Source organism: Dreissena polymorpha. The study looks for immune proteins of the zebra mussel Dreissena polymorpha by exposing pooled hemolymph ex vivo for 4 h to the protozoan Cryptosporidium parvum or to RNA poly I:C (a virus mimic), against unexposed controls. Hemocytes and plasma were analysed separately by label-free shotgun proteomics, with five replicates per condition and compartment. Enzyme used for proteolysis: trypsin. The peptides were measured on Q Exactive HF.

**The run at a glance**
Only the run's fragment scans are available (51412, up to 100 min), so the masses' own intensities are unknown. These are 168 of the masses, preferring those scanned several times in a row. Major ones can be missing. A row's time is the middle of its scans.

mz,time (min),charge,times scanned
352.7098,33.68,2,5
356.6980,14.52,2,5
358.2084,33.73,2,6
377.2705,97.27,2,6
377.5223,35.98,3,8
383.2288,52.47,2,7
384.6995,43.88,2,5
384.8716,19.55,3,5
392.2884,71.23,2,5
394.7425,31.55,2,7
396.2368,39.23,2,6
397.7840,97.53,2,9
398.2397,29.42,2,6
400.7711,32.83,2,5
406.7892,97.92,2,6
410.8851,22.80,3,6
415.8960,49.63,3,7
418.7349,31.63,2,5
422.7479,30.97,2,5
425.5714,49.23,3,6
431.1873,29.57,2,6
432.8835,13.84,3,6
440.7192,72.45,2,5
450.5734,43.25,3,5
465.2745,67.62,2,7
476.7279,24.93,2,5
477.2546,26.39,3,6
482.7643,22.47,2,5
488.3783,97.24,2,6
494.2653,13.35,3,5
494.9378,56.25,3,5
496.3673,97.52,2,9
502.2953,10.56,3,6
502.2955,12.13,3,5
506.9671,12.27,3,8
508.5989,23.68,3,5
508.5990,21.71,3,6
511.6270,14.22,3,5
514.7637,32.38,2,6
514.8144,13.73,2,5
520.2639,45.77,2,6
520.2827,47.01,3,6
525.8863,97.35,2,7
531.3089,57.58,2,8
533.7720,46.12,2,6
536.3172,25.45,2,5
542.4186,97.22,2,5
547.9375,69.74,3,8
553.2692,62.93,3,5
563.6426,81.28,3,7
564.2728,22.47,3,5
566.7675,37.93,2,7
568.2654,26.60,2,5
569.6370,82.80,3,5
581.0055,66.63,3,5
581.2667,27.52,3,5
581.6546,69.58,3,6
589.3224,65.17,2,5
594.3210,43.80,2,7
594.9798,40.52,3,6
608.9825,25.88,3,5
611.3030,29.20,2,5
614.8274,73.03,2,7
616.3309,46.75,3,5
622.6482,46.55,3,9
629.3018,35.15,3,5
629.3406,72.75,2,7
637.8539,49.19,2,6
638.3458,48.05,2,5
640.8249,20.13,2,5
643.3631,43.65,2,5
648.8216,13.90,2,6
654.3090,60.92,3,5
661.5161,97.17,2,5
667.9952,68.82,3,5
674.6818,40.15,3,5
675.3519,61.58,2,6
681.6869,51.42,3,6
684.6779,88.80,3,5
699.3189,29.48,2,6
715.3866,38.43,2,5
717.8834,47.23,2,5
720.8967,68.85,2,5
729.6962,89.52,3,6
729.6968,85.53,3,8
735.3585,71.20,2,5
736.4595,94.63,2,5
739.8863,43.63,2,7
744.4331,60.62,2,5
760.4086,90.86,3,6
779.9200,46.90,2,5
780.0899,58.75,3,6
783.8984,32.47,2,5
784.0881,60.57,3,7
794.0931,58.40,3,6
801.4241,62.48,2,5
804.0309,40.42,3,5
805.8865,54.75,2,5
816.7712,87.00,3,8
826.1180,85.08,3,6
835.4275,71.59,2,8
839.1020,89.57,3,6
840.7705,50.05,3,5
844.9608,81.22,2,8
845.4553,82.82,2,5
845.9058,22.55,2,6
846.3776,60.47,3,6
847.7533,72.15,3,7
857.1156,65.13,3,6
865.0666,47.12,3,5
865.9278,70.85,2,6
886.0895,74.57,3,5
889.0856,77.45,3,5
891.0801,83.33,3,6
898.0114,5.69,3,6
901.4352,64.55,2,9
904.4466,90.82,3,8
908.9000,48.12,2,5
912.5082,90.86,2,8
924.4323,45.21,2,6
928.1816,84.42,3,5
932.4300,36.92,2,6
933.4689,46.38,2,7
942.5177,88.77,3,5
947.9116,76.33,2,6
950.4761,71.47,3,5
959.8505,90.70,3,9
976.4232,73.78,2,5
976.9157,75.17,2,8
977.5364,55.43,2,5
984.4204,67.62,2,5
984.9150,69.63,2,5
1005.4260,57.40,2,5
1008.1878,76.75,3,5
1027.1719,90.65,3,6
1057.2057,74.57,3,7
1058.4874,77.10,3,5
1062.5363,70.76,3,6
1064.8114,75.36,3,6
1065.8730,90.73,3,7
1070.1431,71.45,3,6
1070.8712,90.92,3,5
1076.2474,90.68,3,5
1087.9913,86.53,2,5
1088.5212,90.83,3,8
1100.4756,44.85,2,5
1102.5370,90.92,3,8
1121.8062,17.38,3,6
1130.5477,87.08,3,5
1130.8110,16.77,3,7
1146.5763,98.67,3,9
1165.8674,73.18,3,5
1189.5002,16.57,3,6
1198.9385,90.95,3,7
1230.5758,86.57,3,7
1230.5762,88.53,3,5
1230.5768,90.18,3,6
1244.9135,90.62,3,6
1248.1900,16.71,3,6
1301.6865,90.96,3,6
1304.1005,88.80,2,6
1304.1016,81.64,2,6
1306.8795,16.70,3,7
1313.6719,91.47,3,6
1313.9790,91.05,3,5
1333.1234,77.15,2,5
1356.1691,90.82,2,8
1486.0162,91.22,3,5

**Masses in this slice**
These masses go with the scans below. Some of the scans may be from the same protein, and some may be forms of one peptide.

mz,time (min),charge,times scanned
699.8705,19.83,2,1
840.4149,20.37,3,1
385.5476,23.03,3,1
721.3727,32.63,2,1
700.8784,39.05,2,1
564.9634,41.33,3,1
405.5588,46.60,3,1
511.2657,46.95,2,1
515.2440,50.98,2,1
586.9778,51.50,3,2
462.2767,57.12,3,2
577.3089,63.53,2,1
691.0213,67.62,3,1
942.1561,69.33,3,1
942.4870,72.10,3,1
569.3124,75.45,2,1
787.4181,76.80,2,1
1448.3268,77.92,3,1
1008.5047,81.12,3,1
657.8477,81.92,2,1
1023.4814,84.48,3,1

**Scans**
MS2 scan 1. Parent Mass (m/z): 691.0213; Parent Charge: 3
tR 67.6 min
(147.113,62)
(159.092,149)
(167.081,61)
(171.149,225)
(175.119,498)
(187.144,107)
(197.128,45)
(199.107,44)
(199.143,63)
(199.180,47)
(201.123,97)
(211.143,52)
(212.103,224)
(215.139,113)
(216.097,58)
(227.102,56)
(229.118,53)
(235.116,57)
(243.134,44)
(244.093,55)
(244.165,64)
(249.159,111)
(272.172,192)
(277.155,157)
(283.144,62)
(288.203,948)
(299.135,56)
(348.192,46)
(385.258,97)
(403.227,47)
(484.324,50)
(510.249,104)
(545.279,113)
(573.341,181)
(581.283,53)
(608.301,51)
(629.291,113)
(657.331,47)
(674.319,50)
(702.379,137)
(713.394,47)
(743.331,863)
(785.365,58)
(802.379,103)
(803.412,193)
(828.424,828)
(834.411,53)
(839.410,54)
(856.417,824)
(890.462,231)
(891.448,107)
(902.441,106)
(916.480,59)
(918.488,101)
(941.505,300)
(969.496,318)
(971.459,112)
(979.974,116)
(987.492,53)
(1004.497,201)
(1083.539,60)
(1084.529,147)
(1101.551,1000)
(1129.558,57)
Ions assigned: 175.119 -> y1 +R; 288.203 -> y2 +L; 403.227 -> y3 +D; 573.341 -> y5 +GI; 702.379 -> y6 +E; 803.412 -> y7 +T; 890.462 -> y8 +S; 1004.497 -> y9 +N; 1101.551 -> y10 +P; 229.118 -> b2 +DL; 629.291 -> b5 +RDE; 743.331 -> b6 +N; 856.417 -> b7 +I; 969.496 -> b8 +I; 834.411 -> b15 2+; 1083.539 -> y10-H2O; 1084.529 -> y10-NH3; 201.123 -> a2; 828.424 -> a7; 941.505 -> a8; 211.143 -> int IP; 212.103 -> int PN; 216.097 -> int EN-CO; 244.093 -> int EN; 299.135 -> int PNS
Candidate: DLRDENIIPNSTEGIDLR with an M+1 precursor [high, 99%]

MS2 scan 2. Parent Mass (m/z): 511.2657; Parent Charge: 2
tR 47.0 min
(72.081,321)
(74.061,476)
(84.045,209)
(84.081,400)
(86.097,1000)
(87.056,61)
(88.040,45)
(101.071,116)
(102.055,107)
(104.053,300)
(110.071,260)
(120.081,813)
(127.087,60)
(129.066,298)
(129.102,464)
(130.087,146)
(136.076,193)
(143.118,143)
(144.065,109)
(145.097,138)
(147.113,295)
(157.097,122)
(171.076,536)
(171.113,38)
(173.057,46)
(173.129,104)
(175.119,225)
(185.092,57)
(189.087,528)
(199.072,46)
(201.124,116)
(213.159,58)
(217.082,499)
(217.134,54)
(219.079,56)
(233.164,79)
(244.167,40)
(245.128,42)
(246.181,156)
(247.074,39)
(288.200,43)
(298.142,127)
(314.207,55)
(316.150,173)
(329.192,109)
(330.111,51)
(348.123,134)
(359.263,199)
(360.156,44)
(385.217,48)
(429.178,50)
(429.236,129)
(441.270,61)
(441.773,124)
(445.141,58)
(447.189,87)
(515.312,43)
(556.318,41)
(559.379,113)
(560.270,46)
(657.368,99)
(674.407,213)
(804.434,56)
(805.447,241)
Ions assigned: 147.113 -> y1 +K; 246.181 -> y2 +V; 359.263 -> y3 +L; 559.379 -> y5 +TV; 674.407 -> y6 +D; 805.447 -> y7 +M; 217.082 -> b2 +TD; 348.123 -> b3 +M; 129.102 -> y1-H2O; 130.087 -> y1-NH3; 329.192 -> y6-NH3 2+; 199.072 -> b2-H2O; 330.111 -> b3-H2O; 445.141 -> b4-H2O; 74.061 -> a1; 189.087 -> a2; 173.129 -> int TV-CO; 201.124 -> int TV; 213.159 -> int VL; 219.079 -> int DM-CO; 247.074 -> int DM; 314.207 -> int TVL; 316.150 -> int DTV; 429.236 -> int DTVL; 447.189 -> int MDTV; 72.081 -> imm. V; 84.081 -> imm. K-NH3; 86.097 -> imm. L/I; 88.040 -> imm. D; 104.053 -> imm. M
Candidate: TDMDTVLVK [high, 99%]

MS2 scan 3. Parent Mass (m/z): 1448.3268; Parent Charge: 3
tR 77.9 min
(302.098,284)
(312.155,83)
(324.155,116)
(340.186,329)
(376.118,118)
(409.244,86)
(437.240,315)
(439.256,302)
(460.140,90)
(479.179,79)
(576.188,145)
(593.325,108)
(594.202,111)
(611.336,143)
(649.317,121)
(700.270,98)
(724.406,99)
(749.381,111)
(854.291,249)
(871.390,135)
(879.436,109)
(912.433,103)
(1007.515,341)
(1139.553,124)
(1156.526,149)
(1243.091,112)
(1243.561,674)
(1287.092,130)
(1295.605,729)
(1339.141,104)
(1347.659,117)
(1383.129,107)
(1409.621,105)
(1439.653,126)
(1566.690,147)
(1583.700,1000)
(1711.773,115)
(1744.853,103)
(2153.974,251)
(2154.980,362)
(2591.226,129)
Ions assigned: 871.390 -> y8; 1156.526 -> y11 +PST; 1243.561 -> y12 +S; 1583.700 -> y15 +PQD; 1711.773 -> y16 +K; 2153.974 -> y20; 1295.605 -> y24 2+; 1339.141 -> y25 2+ +S; 376.118 -> b3 +MED; 854.291 -> b7; 1566.690 -> y15-NH3; 1287.092 -> y24-NH3 2+; 302.098 -> int EDG; 312.155 -> int PDV; 324.155 -> int PPE; 340.186 -> int EPL; 437.240 -> int PPEL; 439.256 -> int PLEV; 479.179 -> int GEYE; 649.317 -> int PPELPD; 2154.980 -> y20 iso1
Candidate: MEDGEYEPLEVTALSSPPELPDVMKPQDSPSTHAQEQTAS with an M+2 precursor [fairly high, 90%]

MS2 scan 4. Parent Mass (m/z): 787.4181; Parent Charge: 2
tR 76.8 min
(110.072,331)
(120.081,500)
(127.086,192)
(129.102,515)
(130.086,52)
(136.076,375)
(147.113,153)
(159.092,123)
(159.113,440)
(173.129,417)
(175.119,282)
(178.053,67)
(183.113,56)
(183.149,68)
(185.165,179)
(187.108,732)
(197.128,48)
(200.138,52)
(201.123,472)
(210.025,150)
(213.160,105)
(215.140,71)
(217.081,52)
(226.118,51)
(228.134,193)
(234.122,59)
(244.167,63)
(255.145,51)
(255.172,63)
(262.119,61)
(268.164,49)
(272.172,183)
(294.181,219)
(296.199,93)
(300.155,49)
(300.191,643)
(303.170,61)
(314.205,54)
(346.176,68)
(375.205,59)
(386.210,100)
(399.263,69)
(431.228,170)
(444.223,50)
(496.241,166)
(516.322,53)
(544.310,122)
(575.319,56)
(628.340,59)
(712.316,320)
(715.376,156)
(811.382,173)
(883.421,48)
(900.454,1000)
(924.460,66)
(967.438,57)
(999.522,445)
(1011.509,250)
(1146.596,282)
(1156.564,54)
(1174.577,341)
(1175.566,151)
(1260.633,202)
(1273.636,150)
Ions assigned: 175.119 -> y1 +R; 272.172 -> y2 +P; 386.210 -> y3 +N; 628.340 -> y5 +LE; 715.376 -> y6 +S; 900.454 -> y8 +GQ; 999.522 -> y9 +V; 1146.596 -> y10 +F; 1260.633 -> y11 +N; 201.123 -> b2 +SL; 314.205 -> b3 +L; 575.319 -> b5 +NF; 255.145 -> y2-NH3; 883.421 -> y8-NH3; 183.113 -> b2-H2O; 296.199 -> b3-H2O; 173.129 -> a2; 375.205 -> int LNF; 120.081 -> imm. F
Candidate: SLLNFVGQSLENPR [high, 99%]

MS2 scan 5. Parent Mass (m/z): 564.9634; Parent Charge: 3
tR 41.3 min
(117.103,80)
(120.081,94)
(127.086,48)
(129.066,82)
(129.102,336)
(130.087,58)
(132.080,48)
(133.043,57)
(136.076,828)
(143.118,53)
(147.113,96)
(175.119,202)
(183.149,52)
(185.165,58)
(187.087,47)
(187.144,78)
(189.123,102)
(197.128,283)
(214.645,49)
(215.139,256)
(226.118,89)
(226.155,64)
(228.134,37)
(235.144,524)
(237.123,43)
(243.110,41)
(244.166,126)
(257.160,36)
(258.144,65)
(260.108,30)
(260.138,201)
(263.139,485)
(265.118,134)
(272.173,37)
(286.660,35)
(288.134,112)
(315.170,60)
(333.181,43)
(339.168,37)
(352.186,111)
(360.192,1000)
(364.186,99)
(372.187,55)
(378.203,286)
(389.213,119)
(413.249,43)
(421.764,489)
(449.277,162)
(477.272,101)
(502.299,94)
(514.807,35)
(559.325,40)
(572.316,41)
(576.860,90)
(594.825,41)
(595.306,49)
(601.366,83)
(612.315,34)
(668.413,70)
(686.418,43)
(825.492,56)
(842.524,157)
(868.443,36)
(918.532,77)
Ions assigned: 147.113 -> y1 +K; 389.213 -> y3 +NQ; 502.299 -> y4 +I; 601.366 -> y5 +V; 918.532 -> y8 +GFI; 260.108 -> b2 +VC(cam); 129.102 -> y1-H2O; 130.087 -> y1-NH3; 257.160 -> y2-H2O; 258.144 -> y2-NH3; 372.187 -> y3-NH3; 120.081 -> imm. F; 133.043 -> imm. C(cam)
Candidate: VC(cam)DGTNKGFIVINQK [fairly high, 90%]

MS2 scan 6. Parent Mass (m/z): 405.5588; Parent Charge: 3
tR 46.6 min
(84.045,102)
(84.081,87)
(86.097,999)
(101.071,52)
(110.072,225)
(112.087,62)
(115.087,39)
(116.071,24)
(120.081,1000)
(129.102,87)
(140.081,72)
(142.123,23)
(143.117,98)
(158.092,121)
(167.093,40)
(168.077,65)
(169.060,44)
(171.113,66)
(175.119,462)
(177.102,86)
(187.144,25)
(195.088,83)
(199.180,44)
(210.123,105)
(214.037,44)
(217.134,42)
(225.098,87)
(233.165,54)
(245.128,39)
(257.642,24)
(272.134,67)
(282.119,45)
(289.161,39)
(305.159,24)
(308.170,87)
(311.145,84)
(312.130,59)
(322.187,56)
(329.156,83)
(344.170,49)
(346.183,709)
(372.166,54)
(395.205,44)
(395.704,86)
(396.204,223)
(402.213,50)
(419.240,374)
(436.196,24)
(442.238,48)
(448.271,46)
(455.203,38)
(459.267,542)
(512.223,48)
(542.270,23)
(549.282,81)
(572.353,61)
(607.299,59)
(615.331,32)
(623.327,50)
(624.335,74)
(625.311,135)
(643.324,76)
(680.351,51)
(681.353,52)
Ions assigned: 175.119 -> y1 +R; 289.161 -> y2 +N; 346.183 -> y3 +G; 459.267 -> y4 +L; 572.353 -> y5 +L; 171.113 -> b2 +LG; 308.170 -> b3 +H; 395.205 -> b4 +S; 542.270 -> b5 +F; 643.324 -> b6 +T; 158.092 -> y1-NH3; 272.134 -> y2-NH3; 329.156 -> y3-NH3; 442.238 -> y4-NH3; 625.311 -> b6-H2O; 143.117 -> a2; 167.093 -> int GH-CO; 195.088 -> int GH; 225.098 -> int HS; 282.119 -> int GHS; 372.166 -> int HSF; 86.097 -> imm. L/I; 110.072 -> imm. H; 112.087 -> imm. R-NH3; 120.081 -> imm. F
Candidate: LGHSFTLLGNR [high, 99%]

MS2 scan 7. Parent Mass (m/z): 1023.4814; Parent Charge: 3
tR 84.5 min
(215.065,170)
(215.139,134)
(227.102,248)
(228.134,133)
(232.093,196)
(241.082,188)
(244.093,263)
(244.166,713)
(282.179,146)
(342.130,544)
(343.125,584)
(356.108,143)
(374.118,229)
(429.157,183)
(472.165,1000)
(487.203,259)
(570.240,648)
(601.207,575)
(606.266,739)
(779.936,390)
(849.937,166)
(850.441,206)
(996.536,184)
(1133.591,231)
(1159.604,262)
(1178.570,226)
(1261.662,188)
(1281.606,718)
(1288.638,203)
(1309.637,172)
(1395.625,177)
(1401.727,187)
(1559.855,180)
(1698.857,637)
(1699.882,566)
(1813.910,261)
Ions assigned: 996.536 -> y9; 1159.604 -> y10 +Y; 1288.638 -> y11 +E; 1401.727 -> y12 +L; 1698.857 -> y15 +PEA; 849.937 -> y15 2+; 1813.910 -> y16 +D; 215.065 -> b2 +(ac)-GD; 343.125 -> b3 +Q; 472.165 -> b4 +E; 601.207 -> b5 +E; 342.130 -> int PED; 429.157 -> int SPED; 570.240 -> int PEDID; 850.441 -> y15 2+ iso1
Candidate: (ac)-GDQEEISPEDIDPEALEYAHELQSLAK [fairly high, 90%]

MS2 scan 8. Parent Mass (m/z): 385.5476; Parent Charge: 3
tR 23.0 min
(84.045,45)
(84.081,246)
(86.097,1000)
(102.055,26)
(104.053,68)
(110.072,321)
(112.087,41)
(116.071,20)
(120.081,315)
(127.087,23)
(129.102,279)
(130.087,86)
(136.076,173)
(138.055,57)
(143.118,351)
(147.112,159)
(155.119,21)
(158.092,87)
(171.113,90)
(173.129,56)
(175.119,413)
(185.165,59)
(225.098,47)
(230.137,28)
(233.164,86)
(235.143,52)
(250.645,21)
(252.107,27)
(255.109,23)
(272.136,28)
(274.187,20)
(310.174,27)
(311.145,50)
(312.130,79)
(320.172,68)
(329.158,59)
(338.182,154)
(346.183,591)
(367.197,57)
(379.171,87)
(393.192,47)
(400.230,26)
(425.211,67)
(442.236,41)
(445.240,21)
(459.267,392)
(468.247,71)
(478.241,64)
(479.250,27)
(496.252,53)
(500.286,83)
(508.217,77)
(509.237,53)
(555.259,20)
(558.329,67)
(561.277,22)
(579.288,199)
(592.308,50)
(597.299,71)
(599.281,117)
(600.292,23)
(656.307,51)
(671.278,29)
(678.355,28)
Ions assigned: 175.119 -> y1 +R; 346.183 -> y3 +GN; 459.267 -> y4 +I; 230.137 -> y4 2+; 558.329 -> y5 +V; 338.182 -> b3 +SLH; 425.211 -> b4 +S; 496.252 -> b5 +A; 597.299 -> b6 +T; 158.092 -> y1-NH3; 272.136 -> y2-NH3; 329.158 -> y3-NH3; 442.236 -> y4-NH3; 320.172 -> b3-H2O; 478.241 -> b5-H2O; 579.288 -> b6-H2O; 678.355 -> b7-H2O; 173.129 -> a2; 143.118 -> int IG-CO; 171.113 -> int IG; 225.098 -> int HS; 86.097 -> imm. L/I; 110.072 -> imm. H; 112.087 -> imm. R-NH3
Candidate: SLHSATVIGNR [high, 99%]

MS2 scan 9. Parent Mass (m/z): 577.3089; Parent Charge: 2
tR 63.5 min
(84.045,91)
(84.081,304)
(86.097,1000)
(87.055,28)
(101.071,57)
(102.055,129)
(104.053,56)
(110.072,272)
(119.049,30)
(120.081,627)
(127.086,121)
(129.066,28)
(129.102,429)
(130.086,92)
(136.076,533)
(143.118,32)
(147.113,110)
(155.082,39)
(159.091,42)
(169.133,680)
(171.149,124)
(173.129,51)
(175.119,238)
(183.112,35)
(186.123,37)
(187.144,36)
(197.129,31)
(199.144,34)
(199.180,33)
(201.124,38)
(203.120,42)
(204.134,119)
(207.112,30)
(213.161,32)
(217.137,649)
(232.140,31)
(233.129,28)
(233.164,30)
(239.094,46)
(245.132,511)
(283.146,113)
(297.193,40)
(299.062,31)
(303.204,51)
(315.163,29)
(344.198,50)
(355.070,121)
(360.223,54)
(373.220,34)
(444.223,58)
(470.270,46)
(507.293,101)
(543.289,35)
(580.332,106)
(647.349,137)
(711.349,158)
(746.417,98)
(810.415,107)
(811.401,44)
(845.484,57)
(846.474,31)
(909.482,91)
Ions assigned: 147.113 -> y1 +K; 204.134 -> y2 +G; 303.204 -> y3 +V; 360.223 -> y4 +G; 507.293 -> y5 +F; 711.349 -> y7 +GM(ox); 810.415 -> y8 +V; 909.482 -> y9 +V; 245.132 -> b2 +LM; 344.198 -> b3 +V; 129.102 -> y1-H2O; 130.086 -> y1-NH3; 186.123 -> y2-H2O; 647.349 -> y7-CH4SO; 746.417 -> y8-CH4SO; 845.484 -> y9-CH4SO; 217.137 -> a2; 171.149 -> int VV-CO; 199.144 -> int VV; 84.081 -> imm. K-NH3; 86.097 -> imm. L/I; 104.053 -> imm. M; 120.081 -> imm. F
Candidate: LMVVGM(ox)FGVGK [fairly high, 85%] / LMVVGMYGVGK [very low, 15%]
Different peptides fit this precursor.

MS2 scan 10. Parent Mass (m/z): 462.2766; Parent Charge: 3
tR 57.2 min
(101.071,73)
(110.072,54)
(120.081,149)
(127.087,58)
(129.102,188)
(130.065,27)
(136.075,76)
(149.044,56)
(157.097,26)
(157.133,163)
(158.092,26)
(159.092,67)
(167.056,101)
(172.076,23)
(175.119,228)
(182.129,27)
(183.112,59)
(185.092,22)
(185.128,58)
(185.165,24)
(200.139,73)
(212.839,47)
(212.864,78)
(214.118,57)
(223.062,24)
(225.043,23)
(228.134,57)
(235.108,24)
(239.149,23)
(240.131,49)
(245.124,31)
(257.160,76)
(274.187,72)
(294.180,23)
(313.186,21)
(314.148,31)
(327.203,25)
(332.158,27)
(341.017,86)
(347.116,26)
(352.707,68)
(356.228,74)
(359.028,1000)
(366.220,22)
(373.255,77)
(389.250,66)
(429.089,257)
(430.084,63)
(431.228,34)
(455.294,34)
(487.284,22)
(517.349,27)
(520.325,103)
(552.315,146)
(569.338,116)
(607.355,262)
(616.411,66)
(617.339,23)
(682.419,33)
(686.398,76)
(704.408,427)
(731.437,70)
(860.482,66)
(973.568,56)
Ions assigned: 175.119 -> y1 +R; 389.250 -> y3 +IT; 517.349 -> y4 +K; 616.411 -> y5 +V; 731.437 -> y6 +D; 366.220 -> y6 2+; 860.482 -> y7 +E; 973.568 -> y8 +L; 487.284 -> y8 2+; 185.128 -> b2 +AL; 313.186 -> b3 +Q; 158.092 -> y1-NH3; 157.133 -> a2; 101.071 -> imm. Q
Candidate: ALQVLEDVKITR [high, 99%]
Probable co-eluting peptide: KQVVNIPSFVVR, 3+, precursor 462.61. Ions: 257.160 -> b2; 274.187 -> y2; 356.228 -> b3; 373.255 -> y3; 455.294 -> b4; 520.325 -> y4; 569.338 -> b5; 607.355 -> y5; 682.419 -> b6; 704.408 -> y6

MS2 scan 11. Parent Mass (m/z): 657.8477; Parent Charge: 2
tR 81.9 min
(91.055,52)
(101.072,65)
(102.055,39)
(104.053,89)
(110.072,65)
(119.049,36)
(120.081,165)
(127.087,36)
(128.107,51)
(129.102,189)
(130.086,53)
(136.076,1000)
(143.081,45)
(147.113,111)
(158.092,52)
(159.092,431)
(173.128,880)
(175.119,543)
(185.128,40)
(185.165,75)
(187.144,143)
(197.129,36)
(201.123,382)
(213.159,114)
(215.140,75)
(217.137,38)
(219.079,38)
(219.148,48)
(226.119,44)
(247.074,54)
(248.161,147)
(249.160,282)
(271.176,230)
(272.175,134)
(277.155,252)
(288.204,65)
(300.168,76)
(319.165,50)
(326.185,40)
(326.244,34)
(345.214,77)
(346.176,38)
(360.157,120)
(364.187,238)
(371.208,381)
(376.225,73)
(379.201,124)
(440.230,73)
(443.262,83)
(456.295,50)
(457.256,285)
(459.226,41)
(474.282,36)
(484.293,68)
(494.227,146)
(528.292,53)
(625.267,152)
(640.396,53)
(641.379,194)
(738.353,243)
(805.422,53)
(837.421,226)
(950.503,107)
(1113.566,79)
Ions assigned: 147.113 -> y1 +K; 248.161 -> y2 +T; 379.201 -> y3 +M; 494.227 -> y4 +D; 625.267 -> y5 +M; 738.353 -> y6 +L; 837.421 -> y7 +V; 950.503 -> y8 +L; 1113.566 -> y9 +Y; 201.123 -> b2 +SI; 364.187 -> b3 +Y; 129.102 -> y1-H2O; 130.086 -> y1-NH3; 346.176 -> b3-H2O; 173.128 -> a2; 185.165 -> int LV-CO; 213.159 -> int LV; 219.079 -> int MD-CO; 247.074 -> int MD; 249.160 -> int IY-CO; 277.155 -> int IY; 326.244 -> int LVL; 360.157 -> int LMD; 376.225 -> int YLV; 459.226 -> int VLMD; 104.053 -> imm. M; 136.076 -> imm. Y
Candidate: SIYLVLMDMTK with an M+1 precursor [medium, 65%] / SIYLVIMDMTK with an M+1 precursor [very low, 30%]
Leucine and isoleucine cannot be told apart here.

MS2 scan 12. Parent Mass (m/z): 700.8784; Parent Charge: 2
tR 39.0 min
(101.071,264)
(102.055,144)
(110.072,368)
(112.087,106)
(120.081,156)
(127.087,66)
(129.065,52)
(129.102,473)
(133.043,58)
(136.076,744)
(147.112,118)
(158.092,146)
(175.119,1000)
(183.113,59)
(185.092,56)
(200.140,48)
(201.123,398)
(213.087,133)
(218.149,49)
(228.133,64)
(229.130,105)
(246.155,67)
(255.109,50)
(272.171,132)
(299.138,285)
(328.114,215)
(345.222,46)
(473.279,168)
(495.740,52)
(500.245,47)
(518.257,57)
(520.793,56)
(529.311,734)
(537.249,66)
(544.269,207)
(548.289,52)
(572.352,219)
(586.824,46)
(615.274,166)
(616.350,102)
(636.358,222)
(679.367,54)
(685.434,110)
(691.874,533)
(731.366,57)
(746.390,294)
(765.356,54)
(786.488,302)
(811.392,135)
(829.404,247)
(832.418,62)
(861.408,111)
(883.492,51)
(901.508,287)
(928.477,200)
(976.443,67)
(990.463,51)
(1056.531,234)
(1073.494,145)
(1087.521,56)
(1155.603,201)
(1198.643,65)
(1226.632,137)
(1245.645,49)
Ions assigned: 175.119 -> y1 +R; 246.155 -> y2 +A; 345.222 -> y3 +V; 473.279 -> y4 +Q; 572.352 -> y5 +V; 685.434 -> y6 +L; 786.488 -> y7 +T; 901.508 -> y8 +D; 529.311 -> y9 2+ +R; 586.824 -> y10 2+ +D; 636.358 -> y11 2+ +V; 500.245 -> b4; 615.274 -> b5 +D; 829.404 -> b7 +TL; 928.477 -> b8 +V; 1056.531 -> b9 +Q; 1155.603 -> b10 +V; 1226.632 -> b11 +A; 158.092 -> y1-NH3; 229.130 -> y2-NH3; 883.492 -> y8-H2O; 520.793 -> y9-NH3 2+; 811.392 -> b7-H2O; 102.055 -> a1; 201.123 -> a2; 1198.643 -> a11; 691.874 -> p-H2O 2+; 200.140 -> int VQ-CO; 228.133 -> int VQ; 101.071 -> imm. Q; 112.087 -> imm. R-NH3
Candidate: EVDRDTLVQVAR [high, 99%]

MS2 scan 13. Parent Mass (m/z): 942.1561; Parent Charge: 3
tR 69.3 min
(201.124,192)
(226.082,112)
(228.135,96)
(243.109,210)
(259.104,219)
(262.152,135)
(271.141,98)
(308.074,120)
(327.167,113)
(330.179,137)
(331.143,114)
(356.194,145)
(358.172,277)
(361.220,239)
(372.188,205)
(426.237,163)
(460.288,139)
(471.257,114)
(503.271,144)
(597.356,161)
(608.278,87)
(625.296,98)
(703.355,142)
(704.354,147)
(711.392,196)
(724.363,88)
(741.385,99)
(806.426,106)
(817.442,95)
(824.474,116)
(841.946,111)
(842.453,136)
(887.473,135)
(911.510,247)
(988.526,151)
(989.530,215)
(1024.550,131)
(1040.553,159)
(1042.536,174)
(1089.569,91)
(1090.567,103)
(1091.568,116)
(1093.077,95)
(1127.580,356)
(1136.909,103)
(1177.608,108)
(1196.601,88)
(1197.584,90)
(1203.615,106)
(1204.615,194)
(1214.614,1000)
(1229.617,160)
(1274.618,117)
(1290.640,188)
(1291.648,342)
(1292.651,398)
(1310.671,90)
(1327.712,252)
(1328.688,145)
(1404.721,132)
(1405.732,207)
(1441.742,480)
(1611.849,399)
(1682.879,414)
Ions assigned: 262.152 -> y2 +SR; 361.220 -> y3 +V; 460.288 -> y4 +V; 711.392 -> y6 +NH; 356.194 -> y6 2+; 824.474 -> y7 +L; 911.510 -> y8 +S; 1040.553 -> y9 +E; 1127.580 -> y10 +S; 1214.614 -> y11 +S; 1441.742 -> y13 +NI; 1611.849 -> y15 +GL; 806.426 -> y15 2+; 1682.879 -> y16 +A; 841.946 -> y16 2+; 1042.536 -> y20 2+; 1177.608 -> y23 2+ +GNV; 201.124 -> b2 +IS; 372.188 -> b4 +GN; 471.257 -> b5 +V; 741.385 -> b8 +GNV; 1197.584 -> y11-NH3; 1310.671 -> y12-NH3; 625.296 -> b7-NH3; 724.363 -> b8-NH3; 1196.601 -> b13-NH3; 228.135 -> int LN; 259.104 -> int SGN; 271.141 -> int GNV; 358.172 -> int SGNV; 842.453 -> y16 2+ iso1
Candidate: ISGNVGNVSNSIAGLNISSESLNHVVSR [high, 99%]
Probable co-eluting peptide: AVC(cam)M(ox)LSNTTAIAEAWAR, 2+, precursor 940.96. Ions: 331.143 -> b3; 503.271 -> y4; 703.355 -> y6; 887.473 -> y8; 988.526 -> y9; 1089.569 -> y10; 1203.615 -> y11; 1290.640 -> y12

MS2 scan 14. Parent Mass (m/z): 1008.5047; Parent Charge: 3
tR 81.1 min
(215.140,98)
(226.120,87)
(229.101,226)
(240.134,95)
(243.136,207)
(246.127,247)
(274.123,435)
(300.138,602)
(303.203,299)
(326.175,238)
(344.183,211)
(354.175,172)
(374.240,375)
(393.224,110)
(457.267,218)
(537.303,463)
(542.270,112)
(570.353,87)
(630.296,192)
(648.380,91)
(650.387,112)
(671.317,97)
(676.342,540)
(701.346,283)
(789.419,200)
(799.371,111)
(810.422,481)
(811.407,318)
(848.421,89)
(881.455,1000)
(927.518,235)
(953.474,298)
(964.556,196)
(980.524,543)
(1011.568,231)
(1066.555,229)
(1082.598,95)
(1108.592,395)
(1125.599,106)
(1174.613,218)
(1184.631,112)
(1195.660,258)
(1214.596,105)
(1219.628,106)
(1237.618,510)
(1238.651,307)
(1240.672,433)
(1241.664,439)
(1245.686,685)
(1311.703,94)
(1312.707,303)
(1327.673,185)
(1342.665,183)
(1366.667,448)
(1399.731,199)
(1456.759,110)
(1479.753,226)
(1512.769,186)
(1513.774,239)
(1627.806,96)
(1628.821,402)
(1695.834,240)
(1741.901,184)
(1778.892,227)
Ions assigned: 811.407 -> y6; 953.474 -> y8 +AA; 1066.555 -> y9 +I; 1342.665 -> y11 +FE; 1695.834 -> y16; 848.421 -> y16 2+; 1327.673 -> b12
Candidate: AVKNAIEDNC(cam)VLPGAGAFEIAAYQELMK with an M+1 precursor [low, 60%] / another sequence or form [low, 40%]

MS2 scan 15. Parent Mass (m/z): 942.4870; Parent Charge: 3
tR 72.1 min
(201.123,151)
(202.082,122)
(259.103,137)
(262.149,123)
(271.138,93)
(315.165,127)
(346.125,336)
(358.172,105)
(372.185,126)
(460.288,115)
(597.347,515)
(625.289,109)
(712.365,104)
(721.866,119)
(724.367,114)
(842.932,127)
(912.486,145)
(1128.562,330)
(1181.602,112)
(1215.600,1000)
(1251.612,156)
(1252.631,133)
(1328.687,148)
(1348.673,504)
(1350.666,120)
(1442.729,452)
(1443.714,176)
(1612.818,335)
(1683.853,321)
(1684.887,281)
Relative to scan 13, the neutral mass is about 0.99 Da heavier. Recurring here: scan 13's b2, b4, y2 and y4. Shifted by that mass: that scan's y8 to 912.486, y10 to 1128.562, y11 to 1215.600, y13 to 1442.729, y15 to 1612.818.
Ions assigned: 262.149 -> y2 +SR; 460.288 -> y4 +VV; 597.347 -> y5 +H; 712.365 -> y6 +N(deam); 912.486 -> y8 +SL; 1128.562 -> y10 +SE; 1215.600 -> y11 +S; 1328.687 -> y12 +I; 1442.729 -> y13 +N; 721.866 -> y13 2+; 1612.818 -> y15 +GL; 1683.853 -> y16 +A; 201.123 -> b2 +IS; 372.185 -> b4 +GN; 625.289 -> b7-NH3; 724.367 -> b8-NH3; 1252.631 -> b14-H2O; 202.082 -> int SN; 259.103 -> int SGN; 271.138 -> int GNV; 315.165 -> int NSI; 358.172 -> int SGNV
Candidate: ISGNVGNVSNSIAGLNISSESLN(deam)HVVSR [fairly high, 90%]

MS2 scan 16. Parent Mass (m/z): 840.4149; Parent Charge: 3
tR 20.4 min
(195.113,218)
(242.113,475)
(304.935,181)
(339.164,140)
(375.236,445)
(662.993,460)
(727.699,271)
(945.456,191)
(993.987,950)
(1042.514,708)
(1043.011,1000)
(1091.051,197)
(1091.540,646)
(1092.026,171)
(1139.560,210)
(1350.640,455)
Ions assigned: 375.236 -> y3 +LSR; 1350.640 -> y12; 945.456 -> y17 2+; 993.987 -> y18 2+ +P; 1042.514 -> y19 2+ +P; 1091.051 -> y20 2+ +P; 1139.560 -> y21 2+ +P; 242.113 -> b3 +SGP; 339.164 -> b4 +P; 195.113 -> int PP; 1043.011 -> y19 2+ iso1
Candidate: SGPPPPPPAENKPTHAHSETDLSR [fairly high, 90%]

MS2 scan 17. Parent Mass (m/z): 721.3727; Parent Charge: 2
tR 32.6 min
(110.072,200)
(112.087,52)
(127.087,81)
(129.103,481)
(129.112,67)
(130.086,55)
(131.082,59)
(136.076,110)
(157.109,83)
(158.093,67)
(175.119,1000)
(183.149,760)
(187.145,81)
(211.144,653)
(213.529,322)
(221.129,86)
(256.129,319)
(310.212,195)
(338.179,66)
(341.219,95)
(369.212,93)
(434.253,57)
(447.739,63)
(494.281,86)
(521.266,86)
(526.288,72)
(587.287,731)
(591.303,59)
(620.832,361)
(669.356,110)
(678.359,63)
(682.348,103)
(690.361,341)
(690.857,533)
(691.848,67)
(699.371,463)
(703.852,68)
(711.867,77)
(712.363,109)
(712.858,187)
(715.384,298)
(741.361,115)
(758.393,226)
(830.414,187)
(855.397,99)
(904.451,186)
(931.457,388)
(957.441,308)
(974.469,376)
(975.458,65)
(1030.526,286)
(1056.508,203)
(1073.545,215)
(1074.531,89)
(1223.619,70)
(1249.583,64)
Ions assigned: none
Candidate: unknown

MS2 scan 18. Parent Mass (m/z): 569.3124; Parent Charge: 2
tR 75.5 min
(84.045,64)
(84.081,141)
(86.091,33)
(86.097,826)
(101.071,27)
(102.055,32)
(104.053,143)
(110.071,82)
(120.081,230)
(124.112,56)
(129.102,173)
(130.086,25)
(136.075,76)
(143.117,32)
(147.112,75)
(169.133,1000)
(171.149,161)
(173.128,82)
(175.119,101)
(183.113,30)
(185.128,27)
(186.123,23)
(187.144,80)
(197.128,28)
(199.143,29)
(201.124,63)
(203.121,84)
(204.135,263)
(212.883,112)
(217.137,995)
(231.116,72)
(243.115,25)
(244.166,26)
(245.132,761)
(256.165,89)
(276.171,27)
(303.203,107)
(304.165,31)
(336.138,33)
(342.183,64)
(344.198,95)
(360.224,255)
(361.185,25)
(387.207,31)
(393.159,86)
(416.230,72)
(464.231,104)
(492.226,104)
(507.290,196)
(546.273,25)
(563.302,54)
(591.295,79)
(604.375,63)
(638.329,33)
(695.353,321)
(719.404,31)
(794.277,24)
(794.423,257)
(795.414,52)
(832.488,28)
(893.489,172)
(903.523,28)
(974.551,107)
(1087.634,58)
Against scan 9, the neutral mass is about 15.99 Da lighter. Recurring here: that scan's b2, b3, y1, y2, y3, y4 and y5. Shifted by that mass: scan 9's y7 to 695.353, y8 to 794.423, y9 to 893.489.
Ions assigned: 147.112 -> y1 +K; 204.135 -> y2 +G; 303.203 -> y3 +V; 360.224 -> y4 +G; 507.290 -> y5 +F; 638.329 -> y6 +M; 695.353 -> y7 +G; 794.423 -> y8 +V; 893.489 -> y9 +V; 245.132 -> b2 +LM; 344.198 -> b3 +V; 129.102 -> y1-H2O; 130.086 -> y1-NH3; 186.123 -> y2-H2O; 217.137 -> a2; 171.149 -> int VV-CO; 199.143 -> int VV; 203.121 -> int MV-CO; 231.116 -> int MV; 256.165 -> int VVG; 304.165 -> int FGV; 336.138 -> int GMF; 361.185 -> int FGVG; 387.207 -> int MVVG; 393.159 -> int GMFG; 84.081 -> imm. K-NH3; 86.097 -> imm. L/I; 104.053 -> imm. M; 120.081 -> imm. F
Candidate: LMVVGMFGVGK [high, 99%]

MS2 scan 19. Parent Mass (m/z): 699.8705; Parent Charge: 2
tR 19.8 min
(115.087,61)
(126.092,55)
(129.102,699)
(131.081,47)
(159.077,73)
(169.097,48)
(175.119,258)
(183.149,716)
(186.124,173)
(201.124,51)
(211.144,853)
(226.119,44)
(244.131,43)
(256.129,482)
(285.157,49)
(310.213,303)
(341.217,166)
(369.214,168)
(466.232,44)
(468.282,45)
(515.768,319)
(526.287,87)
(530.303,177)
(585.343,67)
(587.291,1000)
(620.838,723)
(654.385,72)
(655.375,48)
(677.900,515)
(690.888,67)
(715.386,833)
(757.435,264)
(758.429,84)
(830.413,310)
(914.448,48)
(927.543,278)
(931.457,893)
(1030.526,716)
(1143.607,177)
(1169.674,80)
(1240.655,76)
Ions assigned: 175.119 -> y1 +R; 587.291 -> y7; 715.386 -> y8 +K; 830.413 -> y9 +D; 931.457 -> y10 +T; 466.232 -> y10 2+; 1030.526 -> y11 +V; 515.768 -> y11 2+; 1143.607 -> y12 +I; 1240.655 -> y13 +P; 620.838 -> y13 2+; 159.077 -> b2 +SA; 256.129 -> b3 +P; 369.214 -> b4 +I; 468.282 -> b5 +V; 131.081 -> a2; 341.217 -> a4; 169.097 -> int AP; 183.149 -> int PI-CO; 201.124 -> int VT; 211.144 -> int PI; 244.131 -> int DK; 310.213 -> int PIV; 526.287 -> int PIVTD; 654.385 -> int PIVTDK
Candidate: SAPIVTDKPSGGGGR [high, 99%]

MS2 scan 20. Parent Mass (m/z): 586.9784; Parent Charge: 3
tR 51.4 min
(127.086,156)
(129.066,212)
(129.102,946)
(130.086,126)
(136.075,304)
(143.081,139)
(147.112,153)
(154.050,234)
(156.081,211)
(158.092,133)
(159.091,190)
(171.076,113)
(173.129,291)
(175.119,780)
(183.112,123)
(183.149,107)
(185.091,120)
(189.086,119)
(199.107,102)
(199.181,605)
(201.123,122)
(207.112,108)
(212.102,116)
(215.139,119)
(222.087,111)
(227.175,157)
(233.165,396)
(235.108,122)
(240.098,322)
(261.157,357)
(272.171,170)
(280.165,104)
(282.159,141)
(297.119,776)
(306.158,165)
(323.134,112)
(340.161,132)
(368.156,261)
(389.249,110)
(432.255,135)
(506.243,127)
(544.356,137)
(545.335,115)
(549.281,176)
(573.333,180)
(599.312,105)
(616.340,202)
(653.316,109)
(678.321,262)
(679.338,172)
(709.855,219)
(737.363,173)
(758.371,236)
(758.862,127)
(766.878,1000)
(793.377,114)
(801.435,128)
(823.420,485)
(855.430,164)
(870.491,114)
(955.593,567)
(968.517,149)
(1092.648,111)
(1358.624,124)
Ions assigned: 175.119 -> y1 +R; 549.281 -> y4 +MKD; 678.321 -> y5 +E; 653.316 -> y10 2+; 709.855 -> y11 2+ +L; 766.878 -> y12 2+ +N; 823.420 -> y13 2+ +L; 227.175 -> b2 +IL; 158.092 -> y1-NH3; 758.371 -> y12-NH3 2+; 199.181 -> a2
Candidate: ILNLNRELDEMKDR [fairly high, 90%]

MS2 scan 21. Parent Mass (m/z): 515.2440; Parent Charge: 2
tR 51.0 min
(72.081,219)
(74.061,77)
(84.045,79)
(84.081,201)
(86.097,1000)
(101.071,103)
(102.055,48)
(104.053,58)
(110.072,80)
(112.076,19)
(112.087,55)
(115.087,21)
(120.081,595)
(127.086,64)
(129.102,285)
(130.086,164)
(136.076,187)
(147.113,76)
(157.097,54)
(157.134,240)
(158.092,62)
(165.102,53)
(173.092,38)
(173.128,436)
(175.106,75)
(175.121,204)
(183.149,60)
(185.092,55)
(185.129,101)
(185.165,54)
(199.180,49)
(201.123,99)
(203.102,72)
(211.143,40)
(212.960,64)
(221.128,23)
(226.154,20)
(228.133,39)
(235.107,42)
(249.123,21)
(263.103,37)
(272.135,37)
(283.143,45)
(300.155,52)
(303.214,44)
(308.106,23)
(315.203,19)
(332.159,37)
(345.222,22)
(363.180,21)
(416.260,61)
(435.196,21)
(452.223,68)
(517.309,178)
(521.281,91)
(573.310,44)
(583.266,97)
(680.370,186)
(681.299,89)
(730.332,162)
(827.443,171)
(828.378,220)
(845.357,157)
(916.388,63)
Ions assigned: 175.121 -> y1 +R; 452.223 -> y3 +YN; 583.266 -> y4 +M; 730.332 -> y5 +F; 845.357 -> y6 +D; 916.388 -> y7 +A; 185.129 -> b2 +LA; 300.155 -> b3 +D; 158.092 -> y1-NH3; 272.135 -> y2-NH3; 435.196 -> y3-NH3; 157.134 -> a2; 235.107 -> int DF-CO; 263.103 -> int DF; 86.097 -> imm. L/I; 104.053 -> imm. M; 112.087 -> imm. R-NH3; 120.081 -> imm. F; 136.076 -> imm. Y
Candidate: LADFMYNR [high, 99%]

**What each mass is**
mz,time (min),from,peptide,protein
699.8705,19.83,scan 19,SAPIVTDKPSGGGGR,WH2 domain-containing protein (A0A9D4C2V0)
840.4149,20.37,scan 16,SGPPPPPPAENKPTHAHSETDLSR,WH2 domain-containing protein (A0A9D4C2V0)
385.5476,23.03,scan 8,SLHSATVIGNR,Host cell factor Kelch-repeats domain-containing protein (A0A9D4MQ12)
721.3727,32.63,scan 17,unknown,-
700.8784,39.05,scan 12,EVDRDTLVQVAR,T-complex protein 1 subunit zeta (A0A9D4N4L4)
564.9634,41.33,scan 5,VC(cam)DGTNKGFIVINQK,T-complex protein 1 subunit zeta (A0A9D4N4L4)
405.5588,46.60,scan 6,LGHSFTLLGNR,Host cell factor Kelch-repeats domain-containing protein (A0A9D4MQ12)
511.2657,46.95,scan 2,TDMDTVLVK,T-complex protein 1 subunit zeta (A0A9D4N4L4)
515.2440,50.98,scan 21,LADFMYNR,a variant or close relative of non-specific serine/threonine protein kinase (A0A9D4LWA3)
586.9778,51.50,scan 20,ILNLNRELDEMKDR,Myosin motor domain-containing protein (A0A9D4RDQ0)
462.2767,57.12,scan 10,ALQVLEDVKITR,T-complex protein 1 subunit zeta (A0A9D4N4L4)
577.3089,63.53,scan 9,LMVVGM(ox)FGVGK,non-specific serine/threonine protein kinase (A0A9D4LWA3)
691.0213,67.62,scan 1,DLRDENIIPNSTEGIDLR with an M+1 precursor,non-specific serine/threonine protein kinase (A0A9D4LWA3)
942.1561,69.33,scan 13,ISGNVGNVSNSIAGLNISSESLNHVVSR,WH2 domain-containing protein (A0A9D4C2V0)
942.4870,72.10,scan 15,ISGNVGNVSNSIAGLNISSESLN(deam)HVVSR,WH2 domain-containing protein (A0A9D4C2V0)
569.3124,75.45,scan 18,LMVVGMFGVGK,non-specific serine/threonine protein kinase (A0A9D4LWA3)
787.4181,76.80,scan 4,SLLNFVGQSLENPR,a variant or close relative of non-specific serine/threonine protein kinase (A0A9D4LWA3)
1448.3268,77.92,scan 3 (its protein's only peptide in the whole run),MEDGEYEPLEVTALSSPPELPDVMKPQDSPSTHAQEQTAS with an M+2 precursor,Elongin-B (A0A9D4N6W4) (rests on one peptide)
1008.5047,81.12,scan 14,AVKNAIEDNC(cam)VLPGAGAFEIAAYQELMK with an M+1 precursor (uncertain),"T-complex protein 1 subunit zeta (A0A9D4N4L4), if the peptide is right"
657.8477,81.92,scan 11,SIYLVLMDMTK with an M+1 precursor (I or L uncertain),non-specific serine/threonine protein kinase (A0A9D4LWA3)
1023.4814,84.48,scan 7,(ac)-GDQEEISPEDIDPEALEYAHELQSLAK,a variant or close relative of non-specific serine/threonine protein kinase (A0A9D4LWA3)

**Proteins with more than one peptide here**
- Scans 1, 4, 7, 9, 11, 18 and 21: 6 peptides of non-specific serine/threonine protein kinase (DPMN_027038, A0A9D4LWA3) or of its close relatives.
- Scans 2, 5, 10 and 12: 4 peptides of T-complex protein 1 subunit zeta (DPMN_011215, A0A9D4N4L4). These scans cover residues 130-153, 200-208 and 281-295 of its 533 residues. Scan 14 may belong here too.
- Scans 6 and 8: 2 peptides of Host cell factor Kelch-repeats domain-containing protein (DPMN_005634, A0A9D4MQ12). These scans cover residues 127-137 and 245-255 of its 571 residues.
- Scans 13, 15, 16 and 19: 3 peptides of WH2 domain-containing protein (DPMN_058840, A0A9D4C2V0). These scans cover residues 59-73 and 222-273 of its 383 residues.